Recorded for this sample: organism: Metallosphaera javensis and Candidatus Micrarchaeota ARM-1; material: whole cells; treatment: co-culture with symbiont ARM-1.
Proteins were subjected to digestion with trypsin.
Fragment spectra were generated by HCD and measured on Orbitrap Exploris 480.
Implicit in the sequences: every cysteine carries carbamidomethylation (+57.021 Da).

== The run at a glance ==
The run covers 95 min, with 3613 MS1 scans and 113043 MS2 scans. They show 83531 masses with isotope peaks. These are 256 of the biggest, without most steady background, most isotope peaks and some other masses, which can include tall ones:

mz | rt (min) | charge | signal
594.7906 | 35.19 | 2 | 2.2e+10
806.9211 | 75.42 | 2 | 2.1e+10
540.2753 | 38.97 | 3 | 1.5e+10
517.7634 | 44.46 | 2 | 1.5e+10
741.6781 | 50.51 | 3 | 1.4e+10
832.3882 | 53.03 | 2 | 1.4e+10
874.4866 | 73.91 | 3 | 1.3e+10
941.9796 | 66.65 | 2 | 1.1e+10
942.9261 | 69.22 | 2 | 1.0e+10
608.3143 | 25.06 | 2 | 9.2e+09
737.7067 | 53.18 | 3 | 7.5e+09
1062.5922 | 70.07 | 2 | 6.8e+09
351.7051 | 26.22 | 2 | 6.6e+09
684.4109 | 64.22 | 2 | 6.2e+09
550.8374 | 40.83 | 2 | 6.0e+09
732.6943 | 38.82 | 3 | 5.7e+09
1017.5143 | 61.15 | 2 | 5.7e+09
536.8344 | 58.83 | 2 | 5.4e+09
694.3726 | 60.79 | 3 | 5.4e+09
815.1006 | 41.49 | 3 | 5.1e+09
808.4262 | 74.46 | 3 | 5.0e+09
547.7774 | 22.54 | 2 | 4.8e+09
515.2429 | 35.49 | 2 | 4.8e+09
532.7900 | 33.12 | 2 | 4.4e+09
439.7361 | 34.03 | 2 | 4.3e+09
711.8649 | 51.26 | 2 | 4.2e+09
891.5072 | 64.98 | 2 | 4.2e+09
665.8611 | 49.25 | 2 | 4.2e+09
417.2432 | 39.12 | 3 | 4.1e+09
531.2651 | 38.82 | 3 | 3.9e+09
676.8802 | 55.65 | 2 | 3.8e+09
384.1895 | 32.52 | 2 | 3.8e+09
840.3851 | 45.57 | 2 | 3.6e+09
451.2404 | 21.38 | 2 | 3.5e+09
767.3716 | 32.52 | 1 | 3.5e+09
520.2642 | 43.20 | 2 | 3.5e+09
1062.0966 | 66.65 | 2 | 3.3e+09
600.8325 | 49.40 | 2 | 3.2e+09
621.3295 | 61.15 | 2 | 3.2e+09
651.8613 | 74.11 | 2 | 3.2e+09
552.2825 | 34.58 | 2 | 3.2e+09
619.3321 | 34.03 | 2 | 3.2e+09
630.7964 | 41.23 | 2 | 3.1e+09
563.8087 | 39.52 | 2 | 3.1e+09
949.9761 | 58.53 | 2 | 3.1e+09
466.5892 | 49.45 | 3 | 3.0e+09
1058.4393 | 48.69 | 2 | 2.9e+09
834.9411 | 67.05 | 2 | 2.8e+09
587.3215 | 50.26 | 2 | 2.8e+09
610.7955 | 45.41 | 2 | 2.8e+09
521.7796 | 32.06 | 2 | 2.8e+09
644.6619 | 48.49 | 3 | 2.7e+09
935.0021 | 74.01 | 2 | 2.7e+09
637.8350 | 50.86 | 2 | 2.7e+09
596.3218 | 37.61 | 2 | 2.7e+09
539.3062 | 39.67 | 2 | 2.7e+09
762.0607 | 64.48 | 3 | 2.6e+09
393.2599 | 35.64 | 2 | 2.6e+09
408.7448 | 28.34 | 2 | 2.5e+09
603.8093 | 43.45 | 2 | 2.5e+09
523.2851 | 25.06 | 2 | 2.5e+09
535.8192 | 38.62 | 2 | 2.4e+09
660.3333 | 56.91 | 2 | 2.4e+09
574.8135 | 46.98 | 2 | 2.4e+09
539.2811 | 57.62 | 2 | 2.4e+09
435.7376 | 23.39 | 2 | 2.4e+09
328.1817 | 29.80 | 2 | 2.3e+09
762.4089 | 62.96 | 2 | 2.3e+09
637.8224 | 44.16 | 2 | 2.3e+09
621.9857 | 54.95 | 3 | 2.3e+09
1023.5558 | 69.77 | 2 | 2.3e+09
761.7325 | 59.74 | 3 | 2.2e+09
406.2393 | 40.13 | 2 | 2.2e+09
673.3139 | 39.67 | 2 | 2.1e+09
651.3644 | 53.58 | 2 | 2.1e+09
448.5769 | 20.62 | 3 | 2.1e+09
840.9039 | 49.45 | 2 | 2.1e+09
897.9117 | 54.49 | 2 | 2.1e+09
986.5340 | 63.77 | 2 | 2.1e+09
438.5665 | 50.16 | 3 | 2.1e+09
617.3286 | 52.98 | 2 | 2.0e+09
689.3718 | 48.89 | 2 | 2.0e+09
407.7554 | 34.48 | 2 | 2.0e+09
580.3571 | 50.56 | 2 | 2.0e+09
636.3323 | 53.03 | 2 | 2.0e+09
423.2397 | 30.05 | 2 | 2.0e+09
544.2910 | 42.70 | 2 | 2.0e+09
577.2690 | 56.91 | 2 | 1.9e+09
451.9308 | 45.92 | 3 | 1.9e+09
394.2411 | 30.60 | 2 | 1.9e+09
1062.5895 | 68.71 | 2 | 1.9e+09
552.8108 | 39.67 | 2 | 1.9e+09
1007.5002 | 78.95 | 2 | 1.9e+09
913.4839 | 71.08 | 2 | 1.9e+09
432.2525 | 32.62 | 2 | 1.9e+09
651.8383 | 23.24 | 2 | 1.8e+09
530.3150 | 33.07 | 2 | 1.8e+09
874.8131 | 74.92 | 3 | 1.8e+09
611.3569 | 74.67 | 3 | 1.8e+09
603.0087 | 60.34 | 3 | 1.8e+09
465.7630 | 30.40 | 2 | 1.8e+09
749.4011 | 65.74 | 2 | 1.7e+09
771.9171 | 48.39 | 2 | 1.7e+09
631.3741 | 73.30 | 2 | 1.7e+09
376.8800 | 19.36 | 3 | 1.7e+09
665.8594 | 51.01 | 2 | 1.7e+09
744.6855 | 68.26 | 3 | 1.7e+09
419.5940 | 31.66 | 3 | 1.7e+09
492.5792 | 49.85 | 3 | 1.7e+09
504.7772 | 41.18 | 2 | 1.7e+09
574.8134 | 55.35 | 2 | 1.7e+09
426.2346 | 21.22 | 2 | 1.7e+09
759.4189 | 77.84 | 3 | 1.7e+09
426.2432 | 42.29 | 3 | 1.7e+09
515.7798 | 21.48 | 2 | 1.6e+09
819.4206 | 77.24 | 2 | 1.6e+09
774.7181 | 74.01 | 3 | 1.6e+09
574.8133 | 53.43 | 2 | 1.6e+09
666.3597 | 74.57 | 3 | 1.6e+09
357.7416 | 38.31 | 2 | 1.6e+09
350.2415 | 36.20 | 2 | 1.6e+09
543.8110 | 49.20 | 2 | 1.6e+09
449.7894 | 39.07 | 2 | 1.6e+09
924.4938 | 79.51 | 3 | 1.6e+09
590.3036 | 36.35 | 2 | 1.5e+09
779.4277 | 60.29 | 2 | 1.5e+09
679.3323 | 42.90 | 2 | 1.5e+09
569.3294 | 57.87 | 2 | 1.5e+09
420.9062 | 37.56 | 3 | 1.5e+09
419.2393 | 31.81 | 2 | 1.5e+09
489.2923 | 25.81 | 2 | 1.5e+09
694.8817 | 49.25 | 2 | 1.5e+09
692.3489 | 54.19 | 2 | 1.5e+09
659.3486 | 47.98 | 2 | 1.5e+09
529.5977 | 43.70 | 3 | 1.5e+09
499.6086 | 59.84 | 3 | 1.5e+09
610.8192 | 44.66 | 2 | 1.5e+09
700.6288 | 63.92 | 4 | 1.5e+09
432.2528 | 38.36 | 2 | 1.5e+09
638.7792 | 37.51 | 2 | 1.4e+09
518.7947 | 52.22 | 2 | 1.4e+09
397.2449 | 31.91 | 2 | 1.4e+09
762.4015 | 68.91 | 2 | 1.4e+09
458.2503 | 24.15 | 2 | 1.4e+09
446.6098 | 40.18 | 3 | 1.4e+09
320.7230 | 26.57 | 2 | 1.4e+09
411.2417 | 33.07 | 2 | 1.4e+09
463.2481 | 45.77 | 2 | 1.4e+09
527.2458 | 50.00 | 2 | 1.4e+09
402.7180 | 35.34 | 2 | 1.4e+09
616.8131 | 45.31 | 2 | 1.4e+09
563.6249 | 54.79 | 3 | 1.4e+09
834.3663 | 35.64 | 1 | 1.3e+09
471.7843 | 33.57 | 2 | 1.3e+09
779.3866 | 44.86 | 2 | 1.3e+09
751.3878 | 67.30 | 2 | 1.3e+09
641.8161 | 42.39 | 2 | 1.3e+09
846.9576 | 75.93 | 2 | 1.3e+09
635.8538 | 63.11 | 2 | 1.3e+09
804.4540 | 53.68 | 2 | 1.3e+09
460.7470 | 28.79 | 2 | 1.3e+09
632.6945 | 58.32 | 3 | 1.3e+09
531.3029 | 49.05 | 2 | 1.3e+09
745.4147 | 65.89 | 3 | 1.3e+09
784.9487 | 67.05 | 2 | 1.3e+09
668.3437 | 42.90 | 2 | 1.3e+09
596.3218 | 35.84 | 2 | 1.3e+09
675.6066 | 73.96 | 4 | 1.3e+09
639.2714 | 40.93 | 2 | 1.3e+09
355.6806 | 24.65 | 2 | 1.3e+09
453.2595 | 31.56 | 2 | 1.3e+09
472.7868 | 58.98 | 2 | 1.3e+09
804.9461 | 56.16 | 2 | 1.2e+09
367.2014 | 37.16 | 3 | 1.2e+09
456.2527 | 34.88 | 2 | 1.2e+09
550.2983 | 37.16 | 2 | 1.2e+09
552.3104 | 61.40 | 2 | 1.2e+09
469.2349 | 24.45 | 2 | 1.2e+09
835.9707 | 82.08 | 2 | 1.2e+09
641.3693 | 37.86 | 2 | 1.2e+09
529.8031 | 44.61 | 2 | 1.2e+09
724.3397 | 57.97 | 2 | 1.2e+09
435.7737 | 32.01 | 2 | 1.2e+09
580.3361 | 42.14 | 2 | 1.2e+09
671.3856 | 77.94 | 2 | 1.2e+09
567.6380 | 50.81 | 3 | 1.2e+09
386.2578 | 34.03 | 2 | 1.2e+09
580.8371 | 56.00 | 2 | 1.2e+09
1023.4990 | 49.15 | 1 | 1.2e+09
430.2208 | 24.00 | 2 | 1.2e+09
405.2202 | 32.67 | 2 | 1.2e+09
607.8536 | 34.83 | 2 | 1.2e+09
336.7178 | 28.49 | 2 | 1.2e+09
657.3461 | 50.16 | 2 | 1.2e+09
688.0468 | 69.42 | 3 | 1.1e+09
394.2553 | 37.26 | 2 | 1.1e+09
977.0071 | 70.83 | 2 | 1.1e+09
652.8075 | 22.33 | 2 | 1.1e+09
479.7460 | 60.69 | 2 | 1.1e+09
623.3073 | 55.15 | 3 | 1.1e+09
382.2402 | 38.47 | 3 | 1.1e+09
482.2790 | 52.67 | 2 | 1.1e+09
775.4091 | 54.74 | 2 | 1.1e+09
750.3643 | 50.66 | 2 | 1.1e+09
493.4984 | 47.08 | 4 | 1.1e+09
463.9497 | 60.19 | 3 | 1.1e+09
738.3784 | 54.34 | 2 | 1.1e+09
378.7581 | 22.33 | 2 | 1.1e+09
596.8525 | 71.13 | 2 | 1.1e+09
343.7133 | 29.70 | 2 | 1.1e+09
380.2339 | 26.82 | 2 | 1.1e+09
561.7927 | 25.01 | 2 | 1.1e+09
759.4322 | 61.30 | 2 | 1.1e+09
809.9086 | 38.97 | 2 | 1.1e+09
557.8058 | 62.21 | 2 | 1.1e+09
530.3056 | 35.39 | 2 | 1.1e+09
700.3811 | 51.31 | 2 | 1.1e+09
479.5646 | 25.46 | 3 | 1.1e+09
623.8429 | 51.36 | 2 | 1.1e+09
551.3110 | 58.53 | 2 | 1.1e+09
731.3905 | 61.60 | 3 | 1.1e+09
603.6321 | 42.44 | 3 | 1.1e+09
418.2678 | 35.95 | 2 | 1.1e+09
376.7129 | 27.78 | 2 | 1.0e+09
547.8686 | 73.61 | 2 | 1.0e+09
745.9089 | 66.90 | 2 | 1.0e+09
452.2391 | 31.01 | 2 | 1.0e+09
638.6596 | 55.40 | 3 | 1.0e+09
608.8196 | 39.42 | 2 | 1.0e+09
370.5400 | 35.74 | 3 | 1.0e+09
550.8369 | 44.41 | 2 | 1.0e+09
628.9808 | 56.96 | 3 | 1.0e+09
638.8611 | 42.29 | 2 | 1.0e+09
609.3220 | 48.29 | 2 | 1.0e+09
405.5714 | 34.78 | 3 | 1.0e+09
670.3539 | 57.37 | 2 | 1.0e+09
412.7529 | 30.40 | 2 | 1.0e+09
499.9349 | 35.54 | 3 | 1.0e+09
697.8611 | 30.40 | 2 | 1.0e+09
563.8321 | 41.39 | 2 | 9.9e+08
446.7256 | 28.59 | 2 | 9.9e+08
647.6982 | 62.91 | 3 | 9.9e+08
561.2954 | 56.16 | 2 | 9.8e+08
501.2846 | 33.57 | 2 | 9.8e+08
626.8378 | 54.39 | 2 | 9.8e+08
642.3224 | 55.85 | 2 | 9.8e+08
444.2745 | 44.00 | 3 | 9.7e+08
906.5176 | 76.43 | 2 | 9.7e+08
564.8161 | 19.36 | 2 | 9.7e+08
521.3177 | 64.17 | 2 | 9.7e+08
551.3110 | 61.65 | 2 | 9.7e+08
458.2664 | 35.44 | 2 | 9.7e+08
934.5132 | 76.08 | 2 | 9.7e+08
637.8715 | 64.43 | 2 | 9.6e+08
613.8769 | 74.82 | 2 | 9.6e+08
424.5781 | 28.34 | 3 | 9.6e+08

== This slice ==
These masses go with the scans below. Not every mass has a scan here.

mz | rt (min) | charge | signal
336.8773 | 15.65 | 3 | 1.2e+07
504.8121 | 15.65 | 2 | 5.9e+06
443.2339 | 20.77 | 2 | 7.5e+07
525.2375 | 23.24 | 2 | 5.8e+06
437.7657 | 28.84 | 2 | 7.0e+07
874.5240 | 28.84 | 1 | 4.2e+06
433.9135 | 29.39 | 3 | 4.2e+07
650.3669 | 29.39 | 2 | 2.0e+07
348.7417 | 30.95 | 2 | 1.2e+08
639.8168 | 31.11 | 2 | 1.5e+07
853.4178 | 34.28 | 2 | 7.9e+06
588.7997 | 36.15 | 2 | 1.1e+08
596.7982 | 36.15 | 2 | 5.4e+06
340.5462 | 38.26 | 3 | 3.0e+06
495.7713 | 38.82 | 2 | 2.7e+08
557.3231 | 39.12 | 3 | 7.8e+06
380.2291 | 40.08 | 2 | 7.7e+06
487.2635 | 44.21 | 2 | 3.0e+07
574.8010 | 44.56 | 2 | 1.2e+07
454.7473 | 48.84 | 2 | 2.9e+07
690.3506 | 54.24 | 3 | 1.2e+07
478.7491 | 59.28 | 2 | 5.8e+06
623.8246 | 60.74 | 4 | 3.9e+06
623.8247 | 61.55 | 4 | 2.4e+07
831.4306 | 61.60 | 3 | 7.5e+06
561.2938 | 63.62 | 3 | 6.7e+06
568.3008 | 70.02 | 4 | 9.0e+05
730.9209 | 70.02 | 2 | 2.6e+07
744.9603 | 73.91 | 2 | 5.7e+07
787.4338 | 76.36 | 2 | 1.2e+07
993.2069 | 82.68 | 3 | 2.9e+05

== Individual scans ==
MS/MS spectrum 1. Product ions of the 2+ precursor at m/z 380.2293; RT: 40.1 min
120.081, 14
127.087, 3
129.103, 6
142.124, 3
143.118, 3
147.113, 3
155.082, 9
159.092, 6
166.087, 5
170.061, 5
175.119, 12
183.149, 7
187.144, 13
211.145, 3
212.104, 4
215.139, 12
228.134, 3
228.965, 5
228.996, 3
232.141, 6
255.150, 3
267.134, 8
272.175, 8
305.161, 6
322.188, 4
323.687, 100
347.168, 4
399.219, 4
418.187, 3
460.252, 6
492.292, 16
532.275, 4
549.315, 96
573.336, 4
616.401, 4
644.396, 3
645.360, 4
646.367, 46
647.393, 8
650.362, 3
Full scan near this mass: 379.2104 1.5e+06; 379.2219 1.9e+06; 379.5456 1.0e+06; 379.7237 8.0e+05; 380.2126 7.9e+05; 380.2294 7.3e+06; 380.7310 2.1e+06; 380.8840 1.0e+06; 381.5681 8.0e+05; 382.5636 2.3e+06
Peak identities: 175.12 y1, 322.19 y2, 492.29 y4, 549.32 y5, 646.37 y6, 323.69 y6++, 211.15 b2, 305.16 y2-NH3, 183.15 a2, 127.09 internal PG-CO, 155.08 internal PG, 212.10 internal PGG, 228.13 internal GGL, 120.08 Imm-F
Rank 1: LPGGLFR
Chance of being right: 95%
Runners-up: -

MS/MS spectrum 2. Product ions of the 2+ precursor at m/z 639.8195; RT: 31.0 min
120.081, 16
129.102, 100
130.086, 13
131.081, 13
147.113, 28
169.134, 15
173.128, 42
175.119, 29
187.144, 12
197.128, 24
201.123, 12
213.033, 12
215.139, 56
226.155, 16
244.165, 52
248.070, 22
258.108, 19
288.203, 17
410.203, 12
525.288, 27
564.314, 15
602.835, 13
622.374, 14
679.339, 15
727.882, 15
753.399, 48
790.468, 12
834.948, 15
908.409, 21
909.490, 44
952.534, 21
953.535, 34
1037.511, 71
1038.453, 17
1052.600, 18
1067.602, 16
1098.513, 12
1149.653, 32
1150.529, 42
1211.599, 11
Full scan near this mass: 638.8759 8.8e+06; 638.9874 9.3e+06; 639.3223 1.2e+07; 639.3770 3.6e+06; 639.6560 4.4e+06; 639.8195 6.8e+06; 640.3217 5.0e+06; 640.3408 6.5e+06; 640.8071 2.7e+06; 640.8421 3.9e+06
Peak identities: 175.12 y1, 288.20 y2, 564.31 y4, 679.34 y5, 908.41 y7, 1150.53 y9, 120.08 Imm-F
Rank 1: KLENDDFELR
Chance of being right: 99%
Runners-up: -

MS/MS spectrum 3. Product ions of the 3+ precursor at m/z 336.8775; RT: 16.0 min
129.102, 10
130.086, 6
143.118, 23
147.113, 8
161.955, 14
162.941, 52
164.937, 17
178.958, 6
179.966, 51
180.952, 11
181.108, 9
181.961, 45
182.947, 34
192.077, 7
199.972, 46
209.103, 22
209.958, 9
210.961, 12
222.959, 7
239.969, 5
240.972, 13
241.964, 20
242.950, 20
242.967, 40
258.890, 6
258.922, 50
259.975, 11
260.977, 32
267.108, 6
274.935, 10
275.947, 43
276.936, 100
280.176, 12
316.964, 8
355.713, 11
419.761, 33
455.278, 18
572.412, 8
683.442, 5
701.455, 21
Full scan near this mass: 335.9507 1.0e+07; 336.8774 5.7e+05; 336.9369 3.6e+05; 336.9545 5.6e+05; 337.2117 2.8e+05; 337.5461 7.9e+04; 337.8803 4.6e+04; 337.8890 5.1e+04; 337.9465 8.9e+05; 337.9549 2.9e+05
Peak identities: 147.11 y1, 572.41 y5, 701.46 y6, 419.76 y7++, 455.28 y8++, 129.10 y1-H2O, 130.09 y1-NH3, 683.44 y6-H2O, 143.12 a2, 280.18 a3
Rank 1: VAHEVK[+14.0157]IAK
Chance of being right: 70%
Runners-up: -

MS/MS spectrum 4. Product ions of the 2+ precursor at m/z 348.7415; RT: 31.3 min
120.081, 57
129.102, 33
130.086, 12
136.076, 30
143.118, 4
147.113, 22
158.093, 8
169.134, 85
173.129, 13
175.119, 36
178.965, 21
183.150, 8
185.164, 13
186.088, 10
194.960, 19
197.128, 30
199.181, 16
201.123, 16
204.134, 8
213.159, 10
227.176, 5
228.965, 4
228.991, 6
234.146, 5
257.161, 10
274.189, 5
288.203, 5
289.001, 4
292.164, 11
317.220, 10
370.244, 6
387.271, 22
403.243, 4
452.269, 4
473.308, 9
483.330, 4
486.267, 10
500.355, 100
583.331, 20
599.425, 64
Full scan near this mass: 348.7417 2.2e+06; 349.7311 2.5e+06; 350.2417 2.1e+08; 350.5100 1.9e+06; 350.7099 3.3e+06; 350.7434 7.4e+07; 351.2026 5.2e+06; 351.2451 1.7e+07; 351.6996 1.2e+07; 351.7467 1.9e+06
Peak identities: no assignments
Rank 1: no peptide assigned

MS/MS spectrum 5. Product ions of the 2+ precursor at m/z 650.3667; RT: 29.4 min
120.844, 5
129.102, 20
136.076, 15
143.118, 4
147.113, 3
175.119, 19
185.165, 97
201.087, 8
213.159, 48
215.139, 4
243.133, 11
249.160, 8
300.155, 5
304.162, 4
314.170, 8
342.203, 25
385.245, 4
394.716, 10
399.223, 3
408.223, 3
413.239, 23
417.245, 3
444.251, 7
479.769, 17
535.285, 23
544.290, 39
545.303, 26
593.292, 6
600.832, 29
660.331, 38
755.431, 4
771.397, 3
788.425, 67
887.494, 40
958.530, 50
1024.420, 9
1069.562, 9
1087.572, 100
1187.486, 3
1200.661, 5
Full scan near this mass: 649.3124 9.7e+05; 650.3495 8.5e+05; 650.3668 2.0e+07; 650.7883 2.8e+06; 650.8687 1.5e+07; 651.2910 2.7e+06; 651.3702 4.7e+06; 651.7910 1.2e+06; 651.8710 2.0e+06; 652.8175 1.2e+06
Peak identities: 175.12 y1, 304.16 y2, 417.25 y3, 545.30 y4, 660.33 y5, 788.43 y6, 394.72 y6++, 887.49 y7, 444.25 y7++, 958.53 y8, 479.77 y8++, 1087.57 y9, 544.29 y9++, 1200.66 y10, 600.83 y10++, 213.16 b2, 342.20 b3, 413.24 b4, 755.43 b7, 771.40 y6-NH3, 1069.56 y9-H2O, 535.29 y9-H2O++, 185.17 a2, 385.25 a4, 201.09 internal EA, 215.14 internal IE-CO, 243.13 internal IE, 300.16 internal EAV, 314.17 internal IEA
Rank 1: VIEAVKDQLER
Chance of being right: 99%
Runners-up: -

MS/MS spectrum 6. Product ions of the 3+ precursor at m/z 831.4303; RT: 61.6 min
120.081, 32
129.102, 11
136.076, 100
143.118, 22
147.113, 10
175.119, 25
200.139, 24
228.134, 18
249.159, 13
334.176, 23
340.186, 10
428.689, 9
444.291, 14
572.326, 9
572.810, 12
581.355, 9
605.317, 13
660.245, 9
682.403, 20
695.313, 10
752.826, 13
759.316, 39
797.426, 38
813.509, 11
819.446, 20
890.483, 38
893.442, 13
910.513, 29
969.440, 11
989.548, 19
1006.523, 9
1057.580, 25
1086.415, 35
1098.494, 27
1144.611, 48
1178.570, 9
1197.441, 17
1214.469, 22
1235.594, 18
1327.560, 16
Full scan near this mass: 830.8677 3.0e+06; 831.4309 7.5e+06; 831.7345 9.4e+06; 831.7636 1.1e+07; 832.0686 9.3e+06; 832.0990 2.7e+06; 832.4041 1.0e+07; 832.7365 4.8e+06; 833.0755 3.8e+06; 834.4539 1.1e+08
Peak identities: 175.12 y1, 444.29 y4, 581.36 y5, 682.40 y6, 797.43 y7, 910.51 y8, 1057.58 y9, 1144.61 y10, 572.81 y10++, 228.13 b2, 893.44 b8, 1006.52 b9, 1178.57 b11, 1235.59 b12, 200.14 a2, 120.08 Imm-F, 136.08 Imm-Y
Rank 1: NIYK[+14.0157]DASSLGDGLSFLDTHAVVR
Chance of being right: 50%
Runners-up: NIYKD[+14.0157]ASSLGDGLSFLDTHAVVR - 30%

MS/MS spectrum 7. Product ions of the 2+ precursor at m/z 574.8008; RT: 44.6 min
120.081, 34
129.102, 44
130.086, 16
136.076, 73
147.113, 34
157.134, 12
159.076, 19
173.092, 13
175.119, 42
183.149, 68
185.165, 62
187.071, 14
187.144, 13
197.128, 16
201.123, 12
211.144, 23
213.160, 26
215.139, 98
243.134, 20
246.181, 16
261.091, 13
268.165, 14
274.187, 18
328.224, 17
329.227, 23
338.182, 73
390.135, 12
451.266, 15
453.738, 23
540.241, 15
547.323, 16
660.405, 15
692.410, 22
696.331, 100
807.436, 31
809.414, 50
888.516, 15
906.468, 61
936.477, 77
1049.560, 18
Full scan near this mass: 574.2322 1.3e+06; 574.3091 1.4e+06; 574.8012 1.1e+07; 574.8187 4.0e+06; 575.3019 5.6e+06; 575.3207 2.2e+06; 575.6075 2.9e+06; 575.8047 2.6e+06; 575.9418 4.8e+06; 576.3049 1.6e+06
Peak identities: 175.12 y1, 338.18 y2, 540.24 y4, 696.33 y6, 809.41 y7, 906.47 y8, 453.74 y8++, 243.13 b2, 215.14 a2, 183.15 internal IP-CO, 211.14 internal IP, 268.17 internal PLG, 136.08 Imm-Y
Rank 1: EIPLGVSDYR
Chance of being right: 99%
Runners-up: -

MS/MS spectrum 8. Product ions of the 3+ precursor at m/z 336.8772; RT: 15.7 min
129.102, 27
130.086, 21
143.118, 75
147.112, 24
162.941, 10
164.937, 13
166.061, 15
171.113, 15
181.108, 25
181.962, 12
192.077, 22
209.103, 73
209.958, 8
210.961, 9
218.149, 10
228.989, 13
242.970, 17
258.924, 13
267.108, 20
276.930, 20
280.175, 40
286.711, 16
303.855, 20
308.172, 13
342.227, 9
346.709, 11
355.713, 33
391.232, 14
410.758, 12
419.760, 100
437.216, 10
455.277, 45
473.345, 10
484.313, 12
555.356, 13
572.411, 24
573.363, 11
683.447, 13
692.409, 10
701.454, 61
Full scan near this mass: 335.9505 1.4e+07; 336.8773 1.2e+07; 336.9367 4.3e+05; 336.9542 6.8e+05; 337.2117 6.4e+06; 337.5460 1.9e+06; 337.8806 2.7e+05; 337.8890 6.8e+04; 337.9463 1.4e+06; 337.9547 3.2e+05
Peak identities: 147.11 y1, 218.15 y2, 473.35 y4, 572.41 y5, 286.71 y5++, 701.45 y6, 419.76 y7++, 455.28 y8++, 303.86 y8+++, 171.11 b2, 308.17 b3, 437.22 b4, 129.10 y1-H2O, 130.09 y1-NH3, 683.45 y6-H2O, 342.23 y6-H2O++, 410.76 y7-H2O++, 143.12 a2, 280.18 a3, 181.11 internal AH-CO, 209.10 internal AH, 267.11 internal HE, 484.31 internal EVK[+14.0157]I
Rank 1: VAHEVK[+14.0157]IAK
Chance of being right: 90%
Runners-up: -

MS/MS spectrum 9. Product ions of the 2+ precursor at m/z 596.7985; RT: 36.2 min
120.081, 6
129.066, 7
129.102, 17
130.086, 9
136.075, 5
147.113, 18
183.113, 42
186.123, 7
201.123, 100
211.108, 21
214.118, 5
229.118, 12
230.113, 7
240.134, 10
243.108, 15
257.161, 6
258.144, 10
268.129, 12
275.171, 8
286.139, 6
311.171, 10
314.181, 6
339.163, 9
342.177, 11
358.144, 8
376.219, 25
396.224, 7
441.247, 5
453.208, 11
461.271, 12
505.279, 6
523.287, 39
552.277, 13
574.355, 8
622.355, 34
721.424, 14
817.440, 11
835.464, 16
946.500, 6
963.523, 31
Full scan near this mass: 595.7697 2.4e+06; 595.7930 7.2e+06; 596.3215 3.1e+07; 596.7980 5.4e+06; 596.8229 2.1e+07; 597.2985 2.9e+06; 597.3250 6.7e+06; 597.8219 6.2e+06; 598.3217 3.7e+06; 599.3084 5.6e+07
Peak identities: 147.11 y1, 461.27 y5, 574.36 y6, 817.44 y8, 229.12 b2, 129.10 y1-H2O, 130.09 y1-NH3, 211.11 b2-H2O, 358.14 b3-H2O, 201.12 a2, 240.13 internal ISG-H2O, 258.14 internal ISG
Rank 1: EVM[+15.9949]NEISGAVK
Chance of being right: 99%
Runners-up: -

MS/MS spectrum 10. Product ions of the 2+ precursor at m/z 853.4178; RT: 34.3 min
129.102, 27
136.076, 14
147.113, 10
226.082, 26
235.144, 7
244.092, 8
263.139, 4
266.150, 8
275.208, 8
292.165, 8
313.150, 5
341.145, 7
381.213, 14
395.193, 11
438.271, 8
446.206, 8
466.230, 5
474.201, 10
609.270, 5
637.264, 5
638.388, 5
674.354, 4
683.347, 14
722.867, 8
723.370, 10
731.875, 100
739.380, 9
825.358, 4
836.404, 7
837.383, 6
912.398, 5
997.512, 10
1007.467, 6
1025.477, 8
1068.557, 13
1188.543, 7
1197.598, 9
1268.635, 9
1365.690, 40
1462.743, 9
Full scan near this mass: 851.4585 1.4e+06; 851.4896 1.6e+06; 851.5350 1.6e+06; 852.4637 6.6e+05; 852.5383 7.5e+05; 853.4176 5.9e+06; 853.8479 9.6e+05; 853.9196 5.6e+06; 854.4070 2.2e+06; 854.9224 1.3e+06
Peak identities: 147.11 y1, 275.21 y2, 438.27 y3, 638.39 y5, 997.51 y8, 1068.56 y9, 1197.60 y10, 1268.64 y11, 1365.69 y12, 683.35 y12++, 1462.74 y13, 731.88 y13++, 244.09 b2, 341.15 b3, 129.10 y1-H2O, 722.87 y13-H2O++, 226.08 b2-H2O, 313.15 a3, 266.15 internal PPA, 292.17 internal YK, 395.19 internal PPAE, 466.23 internal PPAEA, 136.08 Imm-Y, 723.37 y13-H2O++ iso1
Rank 1: [+42.0106]-SNPPAEATEESIYKK
Chance of being right: 99%
Runners-up: -

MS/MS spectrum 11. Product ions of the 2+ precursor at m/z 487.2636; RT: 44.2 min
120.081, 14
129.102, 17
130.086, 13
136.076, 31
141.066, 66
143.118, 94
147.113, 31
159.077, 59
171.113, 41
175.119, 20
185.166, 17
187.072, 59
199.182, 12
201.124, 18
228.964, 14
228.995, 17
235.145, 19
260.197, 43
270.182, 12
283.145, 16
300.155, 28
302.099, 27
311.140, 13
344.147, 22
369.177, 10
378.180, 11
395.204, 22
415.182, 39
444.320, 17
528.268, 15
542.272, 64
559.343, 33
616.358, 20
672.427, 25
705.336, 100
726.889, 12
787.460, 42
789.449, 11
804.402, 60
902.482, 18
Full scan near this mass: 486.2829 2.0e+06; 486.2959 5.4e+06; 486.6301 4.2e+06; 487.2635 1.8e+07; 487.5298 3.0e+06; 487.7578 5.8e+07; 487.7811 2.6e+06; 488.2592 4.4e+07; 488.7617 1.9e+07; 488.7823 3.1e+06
Peak identities: 147.11 y1, 260.20 y2, 444.32 y4, 559.34 y5, 672.43 y6, 787.46 y7, 902.48 y8, 187.07 b2, 302.10 b3, 415.18 b4, 129.10 y1-H2O, 130.09 y1-NH3, 159.08 a2, 300.16 internal IDA, 344.15 internal DDI
Rank 1: ADDIDAIIK
Chance of being right: 99%
Runners-up: -

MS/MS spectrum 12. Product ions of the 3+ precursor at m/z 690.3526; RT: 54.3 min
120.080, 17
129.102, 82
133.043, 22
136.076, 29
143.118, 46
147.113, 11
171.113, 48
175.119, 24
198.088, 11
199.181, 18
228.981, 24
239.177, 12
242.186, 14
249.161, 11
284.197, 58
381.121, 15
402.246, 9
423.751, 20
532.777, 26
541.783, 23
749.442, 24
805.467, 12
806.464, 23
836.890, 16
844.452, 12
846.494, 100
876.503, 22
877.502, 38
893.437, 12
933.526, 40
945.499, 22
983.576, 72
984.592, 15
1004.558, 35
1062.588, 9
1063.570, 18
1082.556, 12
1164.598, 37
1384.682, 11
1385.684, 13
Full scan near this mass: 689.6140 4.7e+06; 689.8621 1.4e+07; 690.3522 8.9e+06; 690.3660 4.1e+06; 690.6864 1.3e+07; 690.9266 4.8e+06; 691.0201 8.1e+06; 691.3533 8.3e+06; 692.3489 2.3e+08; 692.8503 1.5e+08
Peak identities: 175.12 y1, 402.25 y3, 749.44 y6, 846.49 y7, 423.75 y7++, 933.53 y8, 1004.56 y9, 1164.60 y10, 1384.68 y12, 836.89 y15++, 893.44 y16++, 171.11 b2, 284.20 b3, 143.12 a2, 381.12 internal CGY, 133.04 Imm-C(cam), 136.08 Imm-Y, 1385.68 y12 iso1
Rank 1: GLLLGACGYCASPPHLNIR
Chance of being right: 99%
Runners-up: -

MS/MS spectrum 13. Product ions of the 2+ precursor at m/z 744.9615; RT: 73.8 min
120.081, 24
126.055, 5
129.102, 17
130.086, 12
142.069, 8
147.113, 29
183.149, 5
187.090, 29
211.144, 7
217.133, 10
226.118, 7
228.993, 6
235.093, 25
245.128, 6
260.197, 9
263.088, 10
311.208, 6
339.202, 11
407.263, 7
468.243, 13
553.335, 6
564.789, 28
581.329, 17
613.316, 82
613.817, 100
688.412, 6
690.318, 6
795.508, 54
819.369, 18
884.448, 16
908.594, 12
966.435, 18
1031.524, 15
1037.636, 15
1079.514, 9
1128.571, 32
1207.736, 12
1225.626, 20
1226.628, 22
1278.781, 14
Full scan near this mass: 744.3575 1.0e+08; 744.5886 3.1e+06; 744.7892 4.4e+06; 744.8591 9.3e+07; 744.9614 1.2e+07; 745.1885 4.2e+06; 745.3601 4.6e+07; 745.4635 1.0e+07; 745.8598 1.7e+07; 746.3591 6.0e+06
Peak identities: 795.51 y7, 908.59 y8, 1037.64 y9, 1207.74 y11, 1278.78 y12, 688.41 y13++, 211.14 b2, 339.20 b4, 581.33 b6, 183.15 a2, 311.21 a4, 553.34 a6, 226.12 internal PAG, 407.26 internal PPLV, 468.24 internal PAGLE
Rank 1: IPAGLEIPPLVLTR
Chance of being right: 99%
Runners-up: -

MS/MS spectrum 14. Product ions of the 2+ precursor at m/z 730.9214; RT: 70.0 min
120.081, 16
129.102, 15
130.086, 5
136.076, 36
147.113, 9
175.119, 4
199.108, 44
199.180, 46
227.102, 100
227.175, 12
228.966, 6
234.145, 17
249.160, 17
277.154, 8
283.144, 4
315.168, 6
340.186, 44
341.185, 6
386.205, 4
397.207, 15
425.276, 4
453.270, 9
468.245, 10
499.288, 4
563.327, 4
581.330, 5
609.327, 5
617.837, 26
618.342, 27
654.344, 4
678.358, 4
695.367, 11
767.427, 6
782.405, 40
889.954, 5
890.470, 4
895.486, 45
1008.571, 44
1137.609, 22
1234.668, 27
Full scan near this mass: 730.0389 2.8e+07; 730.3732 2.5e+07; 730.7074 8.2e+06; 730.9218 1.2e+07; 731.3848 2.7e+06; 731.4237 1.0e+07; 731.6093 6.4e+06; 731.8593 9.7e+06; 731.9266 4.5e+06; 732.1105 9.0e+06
Peak identities: 147.11 y1, 234.15 y2, 397.21 y3, 468.25 y4, 581.33 y5, 695.37 y6, 782.41 y7, 895.49 y8, 1008.57 y9, 1137.61 y10, 1234.67 y11, 617.84 y11++, 227.18 b2, 453.27 b4, 129.10 y1-H2O, 130.09 y1-NH3, 609.33 y11-NH3++, 199.18 a2, 425.28 a4, 199.11 internal PE-CO, 227.10 internal PE, 315.17 internal LSN, 340.19 internal IPE, 386.21 internal SNLA, 654.34 internal PEILSN, 136.08 Imm-Y, 618.34 y11++ iso1
Rank 1: LIPEILSNLAYSK
Chance of being right: 99%
Runners-up: -

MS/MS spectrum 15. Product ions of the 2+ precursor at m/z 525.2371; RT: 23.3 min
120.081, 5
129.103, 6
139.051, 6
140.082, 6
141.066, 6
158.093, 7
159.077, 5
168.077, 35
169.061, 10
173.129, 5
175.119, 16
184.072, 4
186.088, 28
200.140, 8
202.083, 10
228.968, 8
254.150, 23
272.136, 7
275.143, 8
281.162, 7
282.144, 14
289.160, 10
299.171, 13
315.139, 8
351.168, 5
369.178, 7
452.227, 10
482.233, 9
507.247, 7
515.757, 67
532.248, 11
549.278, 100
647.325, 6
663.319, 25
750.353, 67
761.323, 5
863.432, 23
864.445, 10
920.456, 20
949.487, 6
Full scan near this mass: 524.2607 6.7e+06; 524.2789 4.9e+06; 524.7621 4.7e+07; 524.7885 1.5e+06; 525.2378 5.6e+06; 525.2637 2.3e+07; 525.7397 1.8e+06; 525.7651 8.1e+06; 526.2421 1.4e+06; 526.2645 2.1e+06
Peak identities: 175.12 y1, 289.16 y2, 647.33 y5, 761.32 b7, 158.09 y1-NH3, 272.14 y2-NH3, 169.06 b2-H2O, 159.08 a2
Rank 1: GEDTMNLNR
Chance of being right: 55%
Runners-up: -

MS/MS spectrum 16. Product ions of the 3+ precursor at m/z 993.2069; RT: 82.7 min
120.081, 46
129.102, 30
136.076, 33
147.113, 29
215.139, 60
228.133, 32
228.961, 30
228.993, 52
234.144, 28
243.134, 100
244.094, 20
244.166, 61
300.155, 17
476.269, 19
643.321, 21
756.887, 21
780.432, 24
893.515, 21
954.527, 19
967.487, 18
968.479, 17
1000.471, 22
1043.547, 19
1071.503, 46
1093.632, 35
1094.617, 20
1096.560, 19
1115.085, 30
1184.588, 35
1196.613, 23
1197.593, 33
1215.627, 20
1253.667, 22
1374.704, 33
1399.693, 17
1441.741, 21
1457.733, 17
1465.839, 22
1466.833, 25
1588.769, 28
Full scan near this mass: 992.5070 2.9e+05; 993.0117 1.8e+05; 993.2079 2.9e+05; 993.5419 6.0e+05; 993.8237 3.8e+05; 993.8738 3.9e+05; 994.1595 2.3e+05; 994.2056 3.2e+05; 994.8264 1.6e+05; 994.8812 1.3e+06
Peak identities: 147.11 y1, 244.17 y2, 780.43 y6, 893.52 y7, 1093.63 y9, 1465.84 y13, 1253.67 y23++, 1000.47 b9, 1071.50 b10, 1184.59 b11, 643.32 b12++, 1399.69 b13, 756.89 b14++, 129.10 y1-H2O, 300.16 internal DAL, 120.08 Imm-F, 1466.83 y13 iso1
Rank 1: SLRDALNDDAITNLGTTLSLIFEFLPK
Chance of being right: 90%
Runners-up: -

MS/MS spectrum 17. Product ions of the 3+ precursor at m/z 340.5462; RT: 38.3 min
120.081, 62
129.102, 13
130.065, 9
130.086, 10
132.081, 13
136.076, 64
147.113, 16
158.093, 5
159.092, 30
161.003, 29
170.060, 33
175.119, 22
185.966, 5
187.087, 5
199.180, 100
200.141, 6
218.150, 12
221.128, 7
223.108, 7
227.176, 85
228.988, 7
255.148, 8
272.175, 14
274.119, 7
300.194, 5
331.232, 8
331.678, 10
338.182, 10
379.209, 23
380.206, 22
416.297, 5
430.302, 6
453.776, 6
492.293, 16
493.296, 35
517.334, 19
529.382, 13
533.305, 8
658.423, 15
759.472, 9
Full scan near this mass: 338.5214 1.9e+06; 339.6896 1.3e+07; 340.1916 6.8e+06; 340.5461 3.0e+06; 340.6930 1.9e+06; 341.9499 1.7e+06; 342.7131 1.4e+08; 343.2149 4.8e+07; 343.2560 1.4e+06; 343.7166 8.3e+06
Peak identities: 175.12 y1, 416.30 y3, 529.38 y4, 658.42 y5, 759.47 y6, 453.78 y7++, 158.09 y1-NH3, 200.14 y3-NH3++, 120.08 Imm-F
Rank 1: IFTELLKR
Chance of being right: 99%
Runners-up: -

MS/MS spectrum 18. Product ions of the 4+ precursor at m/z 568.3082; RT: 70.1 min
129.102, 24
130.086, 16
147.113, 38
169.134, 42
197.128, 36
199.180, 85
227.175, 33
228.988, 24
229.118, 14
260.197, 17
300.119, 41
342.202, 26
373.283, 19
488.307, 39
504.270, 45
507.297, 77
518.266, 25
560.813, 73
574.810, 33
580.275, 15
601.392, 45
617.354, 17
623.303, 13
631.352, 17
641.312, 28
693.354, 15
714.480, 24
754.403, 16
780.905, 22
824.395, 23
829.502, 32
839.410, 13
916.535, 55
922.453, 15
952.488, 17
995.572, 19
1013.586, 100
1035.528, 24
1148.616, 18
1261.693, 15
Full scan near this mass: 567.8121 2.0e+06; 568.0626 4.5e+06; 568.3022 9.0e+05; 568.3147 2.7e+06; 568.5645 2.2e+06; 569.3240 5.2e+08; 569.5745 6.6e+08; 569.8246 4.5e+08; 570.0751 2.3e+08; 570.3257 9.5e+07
Peak identities: no assignments
Rank 1: no reliable match

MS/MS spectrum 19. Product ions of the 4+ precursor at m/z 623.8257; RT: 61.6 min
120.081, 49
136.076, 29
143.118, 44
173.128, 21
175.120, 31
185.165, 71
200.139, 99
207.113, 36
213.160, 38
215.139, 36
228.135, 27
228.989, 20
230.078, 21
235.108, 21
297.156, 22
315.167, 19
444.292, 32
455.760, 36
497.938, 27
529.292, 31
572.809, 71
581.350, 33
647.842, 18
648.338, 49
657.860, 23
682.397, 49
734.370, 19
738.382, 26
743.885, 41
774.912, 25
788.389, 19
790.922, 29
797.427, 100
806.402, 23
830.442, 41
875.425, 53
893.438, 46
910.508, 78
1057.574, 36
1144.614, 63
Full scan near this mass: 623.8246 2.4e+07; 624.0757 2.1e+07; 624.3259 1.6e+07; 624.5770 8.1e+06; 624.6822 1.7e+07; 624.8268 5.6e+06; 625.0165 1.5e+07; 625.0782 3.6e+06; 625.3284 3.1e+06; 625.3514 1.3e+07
Peak identities: 175.12 y1, 444.29 y4, 581.35 y5, 682.40 y6, 797.43 y7, 910.51 y8, 455.76 y8++, 1057.57 y9, 529.29 y9++, 1144.61 y10, 572.81 y10++, 657.86 y12++, 743.89 y14++, 228.14 b2, 648.34 b5, 806.40 b7, 893.44 b8, 788.39 b7-H2O, 875.43 b8-H2O, 200.14 a2, 207.11 internal SF-CO, 230.08 internal GDG, 235.11 internal SF, 120.08 Imm-F, 136.08 Imm-Y
Rank 1: NIYK[+14.0157]DASSLGDGLSFLDTHAVVR
Chance of being right: 55%
Runners-up: NIYKD[+14.0157]ASSLGDGLSFLDTHAVVR - 35%

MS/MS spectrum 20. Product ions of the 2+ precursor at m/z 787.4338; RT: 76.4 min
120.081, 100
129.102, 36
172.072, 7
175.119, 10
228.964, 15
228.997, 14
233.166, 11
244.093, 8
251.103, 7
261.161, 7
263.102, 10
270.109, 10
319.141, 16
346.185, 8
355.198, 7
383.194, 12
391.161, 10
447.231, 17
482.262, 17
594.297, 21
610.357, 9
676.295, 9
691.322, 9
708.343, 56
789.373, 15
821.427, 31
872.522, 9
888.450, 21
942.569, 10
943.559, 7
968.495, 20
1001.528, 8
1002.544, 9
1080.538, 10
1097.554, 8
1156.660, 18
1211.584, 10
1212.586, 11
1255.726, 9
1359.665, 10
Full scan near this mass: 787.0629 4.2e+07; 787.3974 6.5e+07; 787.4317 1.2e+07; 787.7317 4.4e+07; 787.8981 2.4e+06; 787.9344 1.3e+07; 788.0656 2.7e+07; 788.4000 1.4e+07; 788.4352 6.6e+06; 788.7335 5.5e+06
Peak identities: 175.12 y1, 942.57 y8, 1156.66 y10, 1255.73 y11, 172.07 b2, 319.14 b3, 120.08 Imm-F
Rank 1: NGFVDVEAVELILR
Chance of being right: 90%
Runners-up: -

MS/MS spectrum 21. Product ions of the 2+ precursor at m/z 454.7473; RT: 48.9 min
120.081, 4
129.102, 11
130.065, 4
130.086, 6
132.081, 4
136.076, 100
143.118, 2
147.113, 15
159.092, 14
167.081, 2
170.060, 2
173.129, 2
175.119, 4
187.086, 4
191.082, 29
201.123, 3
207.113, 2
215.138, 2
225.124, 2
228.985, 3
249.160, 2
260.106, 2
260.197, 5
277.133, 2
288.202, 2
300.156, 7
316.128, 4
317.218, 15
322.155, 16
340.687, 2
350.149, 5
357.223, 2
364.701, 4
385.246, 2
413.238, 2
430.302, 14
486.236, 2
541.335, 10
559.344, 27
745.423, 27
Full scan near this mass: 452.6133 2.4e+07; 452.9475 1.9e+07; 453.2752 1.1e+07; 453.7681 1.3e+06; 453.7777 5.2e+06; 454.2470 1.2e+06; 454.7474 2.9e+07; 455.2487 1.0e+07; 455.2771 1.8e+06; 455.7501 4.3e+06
Peak identities: no assignments
Rank 1: unassigned

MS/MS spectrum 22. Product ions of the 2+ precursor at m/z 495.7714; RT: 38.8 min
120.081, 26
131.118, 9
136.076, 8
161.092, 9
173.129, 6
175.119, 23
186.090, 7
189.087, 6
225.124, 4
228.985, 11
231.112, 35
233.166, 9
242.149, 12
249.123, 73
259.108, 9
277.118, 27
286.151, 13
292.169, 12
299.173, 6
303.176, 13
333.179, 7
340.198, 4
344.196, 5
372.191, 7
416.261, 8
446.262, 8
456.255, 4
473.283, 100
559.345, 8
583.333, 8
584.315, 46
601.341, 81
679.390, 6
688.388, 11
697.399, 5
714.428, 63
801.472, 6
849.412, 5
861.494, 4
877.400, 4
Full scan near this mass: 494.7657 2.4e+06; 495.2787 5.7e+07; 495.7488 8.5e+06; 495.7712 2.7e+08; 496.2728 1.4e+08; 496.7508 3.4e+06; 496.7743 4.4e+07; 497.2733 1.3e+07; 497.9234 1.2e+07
Peak identities: 175.12 y1, 303.18 y2, 416.26 y3, 473.28 y4, 601.34 y5, 714.43 y6, 861.49 y7, 277.12 b2, 286.15 y2-NH3, 456.26 y4-NH3, 584.32 y5-NH3, 697.40 y6-NH3, 259.11 b2-H2O, 372.19 b3-H2O, 249.12 a2, 242.15 internal LQ, 299.17 internal LQG, 120.08 Imm-F
Rank 1: EFLQGLQR
Chance of being right: 99%
Runners-up: -

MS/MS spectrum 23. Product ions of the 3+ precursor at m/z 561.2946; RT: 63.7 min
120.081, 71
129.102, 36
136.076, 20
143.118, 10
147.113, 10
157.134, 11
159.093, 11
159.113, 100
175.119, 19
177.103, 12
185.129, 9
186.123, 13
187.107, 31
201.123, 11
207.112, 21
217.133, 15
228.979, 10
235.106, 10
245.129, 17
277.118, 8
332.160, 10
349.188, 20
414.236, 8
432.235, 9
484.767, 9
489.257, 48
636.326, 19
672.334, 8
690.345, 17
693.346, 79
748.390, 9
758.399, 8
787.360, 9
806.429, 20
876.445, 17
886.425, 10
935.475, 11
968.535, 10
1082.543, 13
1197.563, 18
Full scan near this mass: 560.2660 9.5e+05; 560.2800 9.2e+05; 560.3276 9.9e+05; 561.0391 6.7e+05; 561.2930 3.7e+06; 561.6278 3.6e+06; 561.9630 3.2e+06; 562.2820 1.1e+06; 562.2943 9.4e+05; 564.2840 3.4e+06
Peak identities: 175.12 y1, 432.24 y3, 489.26 y4, 245.13 y4++, 636.33 y5, 693.35 y6, 806.43 y7, 935.48 y8, 1082.54 y9, 1197.56 y10, 748.39 y13++, 157.13 internal AL-CO, 185.13 internal AL, 186.12 internal GK, 277.12 internal FE, 414.24 internal LGKD, 120.08 Imm-F, 159.09 Imm-W
Rank 1: NALGKDFEIGFGWAR picked at isotope +1
Chance of being right: 90%
Runners-up: -

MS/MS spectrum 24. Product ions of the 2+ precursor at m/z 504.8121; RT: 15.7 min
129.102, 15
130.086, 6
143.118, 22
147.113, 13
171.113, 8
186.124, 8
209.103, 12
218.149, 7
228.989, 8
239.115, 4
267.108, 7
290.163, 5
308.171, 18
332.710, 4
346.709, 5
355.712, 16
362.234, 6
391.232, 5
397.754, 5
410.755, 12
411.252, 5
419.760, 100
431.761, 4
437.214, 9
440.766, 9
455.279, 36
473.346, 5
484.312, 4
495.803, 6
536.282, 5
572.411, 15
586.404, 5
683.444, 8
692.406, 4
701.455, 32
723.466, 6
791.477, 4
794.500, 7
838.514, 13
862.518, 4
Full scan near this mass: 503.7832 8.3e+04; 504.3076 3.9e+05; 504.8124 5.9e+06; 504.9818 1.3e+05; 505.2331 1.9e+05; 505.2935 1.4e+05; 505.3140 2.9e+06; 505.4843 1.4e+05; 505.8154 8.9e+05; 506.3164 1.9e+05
Same neutral mass as scan 8, at another charge and at about the same time. Recurring here: that scan's b4, y1, y2, y4, y5, y6, y7++ and y8++.
Peak identities: 147.11 y1, 218.15 y2, 473.35 y4, 572.41 y5, 701.46 y6, 838.51 y7, 419.76 y7++, 455.28 y8++, 171.11 b2, 308.17 b3, 437.21 b4, 536.28 b5, 791.48 b7, 862.52 b8, 431.76 b8++, 129.10 y1-H2O, 130.09 y1-NH3, 683.44 y6-H2O, 410.76 y7-H2O++, 411.25 y7-NH3++, 290.16 b3-H2O, 143.12 a2, 495.80 precursor-H2O++, 209.10 internal AH, 239.12 internal HE-CO, 267.11 internal HE, 484.31 internal EVK[+14.0157]I
Rank 1: VAHEVK[+14.0157]IAK
Chance of being right: 90%
Runners-up: -

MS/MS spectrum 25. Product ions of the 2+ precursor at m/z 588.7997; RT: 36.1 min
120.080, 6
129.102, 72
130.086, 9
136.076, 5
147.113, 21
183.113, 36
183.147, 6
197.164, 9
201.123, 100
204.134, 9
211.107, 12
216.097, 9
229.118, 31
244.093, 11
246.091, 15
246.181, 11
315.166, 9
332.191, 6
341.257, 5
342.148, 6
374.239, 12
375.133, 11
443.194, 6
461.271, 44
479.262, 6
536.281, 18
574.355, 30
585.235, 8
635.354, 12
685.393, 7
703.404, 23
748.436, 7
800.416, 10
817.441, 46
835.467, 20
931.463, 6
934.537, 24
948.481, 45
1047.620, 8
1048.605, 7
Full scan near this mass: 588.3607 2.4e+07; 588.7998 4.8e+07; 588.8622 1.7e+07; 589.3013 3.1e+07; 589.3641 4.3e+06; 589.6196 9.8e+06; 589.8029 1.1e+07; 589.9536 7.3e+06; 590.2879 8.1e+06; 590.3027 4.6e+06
Relative to scan 9, this peptide measures about 16.00 Da lighter. The peaks in common include scan 9's b2, y1, y5, y6 and y8.
Peak identities: 147.11 y1, 246.18 y2, 374.24 y4, 461.27 y5, 574.36 y6, 703.40 y7, 817.44 y8, 948.48 y9, 229.12 b2, 129.10 y1-H2O, 130.09 y1-NH3, 685.39 y7-H2O, 800.42 y8-NH3, 931.46 y9-NH3, 211.11 b2-H2O, 342.15 b3-H2O, 585.24 b5-H2O, 201.12 a2, 216.10 internal SGA, 244.09 internal NE, 246.09 internal MN, 315.17 internal SGAV, 375.13 internal MNE
Rank 1: EVMNEISGAVK
Chance of being right: 99%
Runners-up: -
Looks chimeric with: KLVSLVGFQGK (2+), giving 204.13 y2, 332.19 y3, 341.26 b3, 479.26 y4, 536.28 y5, 635.35 y6, 748.44 y7, 835.47 y8, 934.54 y9, 1047.62 y10

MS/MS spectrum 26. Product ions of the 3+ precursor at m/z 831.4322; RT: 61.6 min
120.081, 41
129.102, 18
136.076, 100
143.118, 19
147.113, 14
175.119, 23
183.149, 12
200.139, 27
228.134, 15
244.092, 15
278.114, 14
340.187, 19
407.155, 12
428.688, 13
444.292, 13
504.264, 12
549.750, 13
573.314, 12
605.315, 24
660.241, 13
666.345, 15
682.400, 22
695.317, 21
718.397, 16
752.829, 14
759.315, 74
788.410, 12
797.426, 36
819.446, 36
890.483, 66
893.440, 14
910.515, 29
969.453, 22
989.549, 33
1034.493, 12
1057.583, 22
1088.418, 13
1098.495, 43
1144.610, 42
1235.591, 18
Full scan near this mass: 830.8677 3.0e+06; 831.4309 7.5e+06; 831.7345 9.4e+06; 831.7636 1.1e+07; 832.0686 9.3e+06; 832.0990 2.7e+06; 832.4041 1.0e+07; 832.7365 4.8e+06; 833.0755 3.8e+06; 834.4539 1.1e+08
Peak identities: 175.12 y1, 444.29 y4, 682.40 y6, 797.43 y7, 910.52 y8, 1057.58 y9, 1144.61 y10, 228.13 b2, 893.44 b8, 1235.59 b12, 200.14 a2, 120.08 Imm-F, 136.08 Imm-Y
Rank 1: NIYK[+14.0157]DASSLGDGLSFLDTHAVVR
Chance of being right: 20%
Runners-up: NIYKD[+14.0157]ASSLGDGLSFLDTHAVVR - 15%

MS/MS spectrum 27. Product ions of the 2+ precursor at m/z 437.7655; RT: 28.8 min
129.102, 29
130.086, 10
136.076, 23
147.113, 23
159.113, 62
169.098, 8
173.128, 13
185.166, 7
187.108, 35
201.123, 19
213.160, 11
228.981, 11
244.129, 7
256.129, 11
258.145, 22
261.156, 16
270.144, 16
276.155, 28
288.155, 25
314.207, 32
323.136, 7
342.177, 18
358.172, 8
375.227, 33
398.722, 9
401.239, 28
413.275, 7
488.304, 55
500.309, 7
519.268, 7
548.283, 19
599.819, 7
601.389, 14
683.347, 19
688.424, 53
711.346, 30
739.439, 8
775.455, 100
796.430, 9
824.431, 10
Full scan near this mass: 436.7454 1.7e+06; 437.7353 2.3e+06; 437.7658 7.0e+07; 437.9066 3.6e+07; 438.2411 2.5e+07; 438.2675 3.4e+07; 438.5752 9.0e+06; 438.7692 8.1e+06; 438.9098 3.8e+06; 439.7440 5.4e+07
Peak identities: 147.11 y1, 276.16 y2, 375.23 y3, 488.30 y4, 601.39 y5, 688.42 y6, 775.46 y7, 187.11 b2, 500.31 b5, 129.10 y1-H2O, 130.09 y1-NH3, 258.15 y2-H2O, 169.10 b2-H2O, 256.13 b3-H2O, 159.11 a2, 173.13 internal SI-CO, 185.17 internal LV-CO, 201.12 internal SI, 213.16 internal LV, 270.14 internal SSI-H2O, 288.16 internal SSI, 314.21 internal SIL, 401.24 internal SSIL, 413.28 internal SILV
Rank 1: VSSILVEK
Chance of being right: 99%
Runners-up: -

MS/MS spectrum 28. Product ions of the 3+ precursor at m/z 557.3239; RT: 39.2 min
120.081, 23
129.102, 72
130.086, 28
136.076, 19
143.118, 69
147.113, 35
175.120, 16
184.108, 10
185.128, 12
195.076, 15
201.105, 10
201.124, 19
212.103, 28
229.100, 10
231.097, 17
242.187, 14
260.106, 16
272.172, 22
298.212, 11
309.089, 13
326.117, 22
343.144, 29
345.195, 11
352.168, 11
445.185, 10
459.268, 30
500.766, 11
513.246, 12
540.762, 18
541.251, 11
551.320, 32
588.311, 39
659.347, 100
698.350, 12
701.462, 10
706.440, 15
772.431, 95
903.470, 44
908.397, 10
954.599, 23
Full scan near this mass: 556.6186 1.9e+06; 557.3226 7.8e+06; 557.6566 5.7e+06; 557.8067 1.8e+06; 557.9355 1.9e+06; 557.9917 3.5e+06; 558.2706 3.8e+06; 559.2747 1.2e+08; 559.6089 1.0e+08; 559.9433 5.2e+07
Peak identities: 147.11 y1, 701.46 y6, 954.60 y9, 706.44 y13++, 129.10 y1-H2O, 130.09 y1-NH3, 698.35 b6-H2O, 231.10 a2, 551.32 precursor-H2O+++
Rank 1: EEAMK[+14.0157]IPGVVK[+14.0157]LAEK
Chance of being right: 25%
Runners-up: EEAMK[+14.0157]IPGVVKLAE[+14.0157]K - 10%

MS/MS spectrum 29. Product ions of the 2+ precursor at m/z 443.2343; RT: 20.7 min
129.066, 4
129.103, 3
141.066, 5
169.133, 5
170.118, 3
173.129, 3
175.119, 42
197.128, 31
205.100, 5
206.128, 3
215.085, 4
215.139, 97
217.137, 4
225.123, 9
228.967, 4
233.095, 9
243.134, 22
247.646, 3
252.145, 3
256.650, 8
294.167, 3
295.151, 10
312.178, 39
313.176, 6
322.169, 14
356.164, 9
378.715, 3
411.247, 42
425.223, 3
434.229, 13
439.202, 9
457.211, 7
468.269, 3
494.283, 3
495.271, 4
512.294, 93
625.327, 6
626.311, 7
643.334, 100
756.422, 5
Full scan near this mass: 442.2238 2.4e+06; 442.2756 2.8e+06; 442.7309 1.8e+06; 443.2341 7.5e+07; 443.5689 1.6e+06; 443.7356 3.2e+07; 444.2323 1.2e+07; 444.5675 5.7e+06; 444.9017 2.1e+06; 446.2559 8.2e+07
Peak identities: 175.12 y1, 312.18 y2, 411.25 y3, 512.29 y4, 256.65 y4++, 643.33 y5, 322.17 y5++, 756.42 y6, 378.72 y6++, 243.13 b2, 294.17 y2-H2O, 295.15 y2-NH3, 494.28 y4-H2O, 495.27 y4-NH3, 247.65 y4-H2O++, 625.33 y5-H2O, 626.31 y5-NH3, 225.12 b2-H2O, 356.16 b3-H2O, 457.21 b4-H2O, 215.14 a2, 434.23 precursor-H2O++, 205.10 internal MT-CO, 215.09 internal MT-H2O, 233.10 internal MT
Rank 1: ELMTVHR
Chance of being right: 98%
Runners-up: -

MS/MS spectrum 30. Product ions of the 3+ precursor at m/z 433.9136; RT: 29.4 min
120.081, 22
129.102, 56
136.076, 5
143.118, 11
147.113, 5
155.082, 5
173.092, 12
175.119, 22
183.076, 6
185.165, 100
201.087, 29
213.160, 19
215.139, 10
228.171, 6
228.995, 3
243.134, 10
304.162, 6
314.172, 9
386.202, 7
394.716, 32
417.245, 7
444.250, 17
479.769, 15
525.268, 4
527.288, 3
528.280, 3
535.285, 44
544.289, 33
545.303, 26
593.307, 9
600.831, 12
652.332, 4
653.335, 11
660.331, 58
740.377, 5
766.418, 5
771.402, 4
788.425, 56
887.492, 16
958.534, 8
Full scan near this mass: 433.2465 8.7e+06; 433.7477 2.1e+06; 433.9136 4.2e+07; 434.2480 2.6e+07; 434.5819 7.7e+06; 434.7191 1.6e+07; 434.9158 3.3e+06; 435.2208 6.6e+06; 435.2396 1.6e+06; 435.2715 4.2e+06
The same neutral mass as scan 5, in a different charge state and at about the same time. Recurring here: scan 5's y6, y6++, y7, y7++, y8, y8++, y9++ and y10++.
Peak identities: 175.12 y1, 304.16 y2, 417.25 y3, 545.30 y4, 660.33 y5, 788.43 y6, 394.72 y6++, 887.49 y7, 444.25 y7++, 958.53 y8, 479.77 y8++, 544.29 y9++, 600.83 y10++, 213.16 b2, 527.29 y4-H2O, 528.28 y4-NH3, 771.40 y6-NH3, 386.20 y6-NH3++, 535.29 y9-H2O++, 185.17 a2, 173.09 internal EA-CO, 183.08 internal EA-H2O, 201.09 internal EA, 215.14 internal IE-CO, 228.17 internal VK, 243.13 internal IE, 314.17 internal IEA
Rank 1: VIEAVKDQLER
Chance of being right: 99%
Runners-up: -

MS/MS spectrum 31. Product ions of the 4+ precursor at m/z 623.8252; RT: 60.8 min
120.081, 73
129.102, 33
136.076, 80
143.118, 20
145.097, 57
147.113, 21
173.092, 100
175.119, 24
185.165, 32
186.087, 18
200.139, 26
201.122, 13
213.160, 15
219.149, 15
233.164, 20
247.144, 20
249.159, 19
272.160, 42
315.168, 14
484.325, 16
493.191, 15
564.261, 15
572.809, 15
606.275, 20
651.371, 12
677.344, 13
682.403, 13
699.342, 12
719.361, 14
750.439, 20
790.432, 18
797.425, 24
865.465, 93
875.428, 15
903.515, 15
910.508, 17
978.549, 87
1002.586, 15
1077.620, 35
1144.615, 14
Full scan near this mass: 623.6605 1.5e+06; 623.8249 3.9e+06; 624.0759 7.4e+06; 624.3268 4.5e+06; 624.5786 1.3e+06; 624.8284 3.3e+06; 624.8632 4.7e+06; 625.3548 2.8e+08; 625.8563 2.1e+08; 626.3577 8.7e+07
Peak identities: 175.12 y1, 682.40 y6, 797.43 y7, 910.51 y8, 1144.62 y10, 572.81 y10++, 875.43 b8-H2O, 200.14 a2, 120.08 Imm-F, 136.08 Imm-Y
Rank 1: NIYK[+14.0157]DASSLGDGLSFLDTHAVVR
Chance of being right: 20%
Runners-up: NIYKD[+14.0157]ASSLGDGLSFLDTHAVVR - 15%

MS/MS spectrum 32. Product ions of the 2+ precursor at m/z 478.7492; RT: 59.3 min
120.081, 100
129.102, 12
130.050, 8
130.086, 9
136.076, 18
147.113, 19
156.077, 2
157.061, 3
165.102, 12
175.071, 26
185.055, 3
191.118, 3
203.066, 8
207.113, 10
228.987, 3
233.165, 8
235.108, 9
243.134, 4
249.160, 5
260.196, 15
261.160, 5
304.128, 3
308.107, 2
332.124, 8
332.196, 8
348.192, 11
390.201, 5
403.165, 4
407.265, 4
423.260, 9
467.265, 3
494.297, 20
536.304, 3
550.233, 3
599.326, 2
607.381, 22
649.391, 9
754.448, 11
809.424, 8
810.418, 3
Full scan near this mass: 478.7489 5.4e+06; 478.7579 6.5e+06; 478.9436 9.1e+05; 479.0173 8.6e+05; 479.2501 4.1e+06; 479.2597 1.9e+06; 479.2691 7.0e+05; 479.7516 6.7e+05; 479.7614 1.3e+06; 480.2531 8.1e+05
Peak identities: 147.11 y1, 260.20 y2, 407.27 y3, 536.30 y4, 649.39 y5, 809.42 y6, 308.11 b2, 550.23 b4, 129.10 y1-H2O, 130.09 y1-NH3, 233.17 internal FL-CO, 243.13 internal LE, 261.16 internal FL, 390.20 internal LEF, 403.17 internal CLE, 120.08 Imm-F
Rank 1: FCLEFLK
Chance of being right: 99%
Runners-up: -

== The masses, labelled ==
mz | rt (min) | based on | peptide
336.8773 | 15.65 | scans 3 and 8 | VAHEVK[+14.0157]IAK
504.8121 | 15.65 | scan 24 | VAHEVK[+14.0157]IAK
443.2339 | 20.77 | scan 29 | ELMTVHR
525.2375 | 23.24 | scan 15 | GEDTMNLNR (uncertain)
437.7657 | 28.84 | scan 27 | VSSILVEK
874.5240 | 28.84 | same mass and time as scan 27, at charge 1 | VSSILVEK
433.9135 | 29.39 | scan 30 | VIEAVKDQLER
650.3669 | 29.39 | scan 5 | VIEAVKDQLER
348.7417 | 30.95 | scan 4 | not assigned
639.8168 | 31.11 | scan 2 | KLENDDFELR
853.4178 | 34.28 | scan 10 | [+42.0106]-SNPPAEATEESIYKK
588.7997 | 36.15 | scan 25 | EVMNEISGAVK
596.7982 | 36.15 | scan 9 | EVM[+15.9949]NEISGAVK
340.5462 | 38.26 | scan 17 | IFTELLKR
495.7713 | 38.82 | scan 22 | EFLQGLQR
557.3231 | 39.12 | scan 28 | EEAMK[+14.0157]IPGVVK[+14.0157]LAEK (only a guess)
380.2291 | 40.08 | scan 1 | LPGGLFR
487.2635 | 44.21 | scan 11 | ADDIDAIIK
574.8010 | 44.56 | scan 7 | EIPLGVSDYR
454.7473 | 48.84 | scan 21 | not assigned
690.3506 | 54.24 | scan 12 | GLLLGACGYCASPPHLNIR
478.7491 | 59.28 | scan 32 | FCLEFLK
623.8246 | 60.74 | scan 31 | NIYK[+14.0157]DASSLGDGLSFLDTHAVVR (only a guess)
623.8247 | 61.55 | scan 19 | NIYK[+14.0157]DASSLGDGLSFLDTHAVVR (site uncertain)
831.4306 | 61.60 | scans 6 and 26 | NIYK[+14.0157]DASSLGDGLSFLDTHAVVR (site uncertain)
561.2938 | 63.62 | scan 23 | NALGKDFEIGFGWAR picked at isotope +1
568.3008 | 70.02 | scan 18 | not assigned
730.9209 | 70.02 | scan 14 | LIPEILSNLAYSK
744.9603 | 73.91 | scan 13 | IPAGLEIPPLVLTR
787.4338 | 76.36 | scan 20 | NGFVDVEAVELILR
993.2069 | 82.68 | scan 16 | SLRDALNDDAITNLGTTLSLIFEFLPK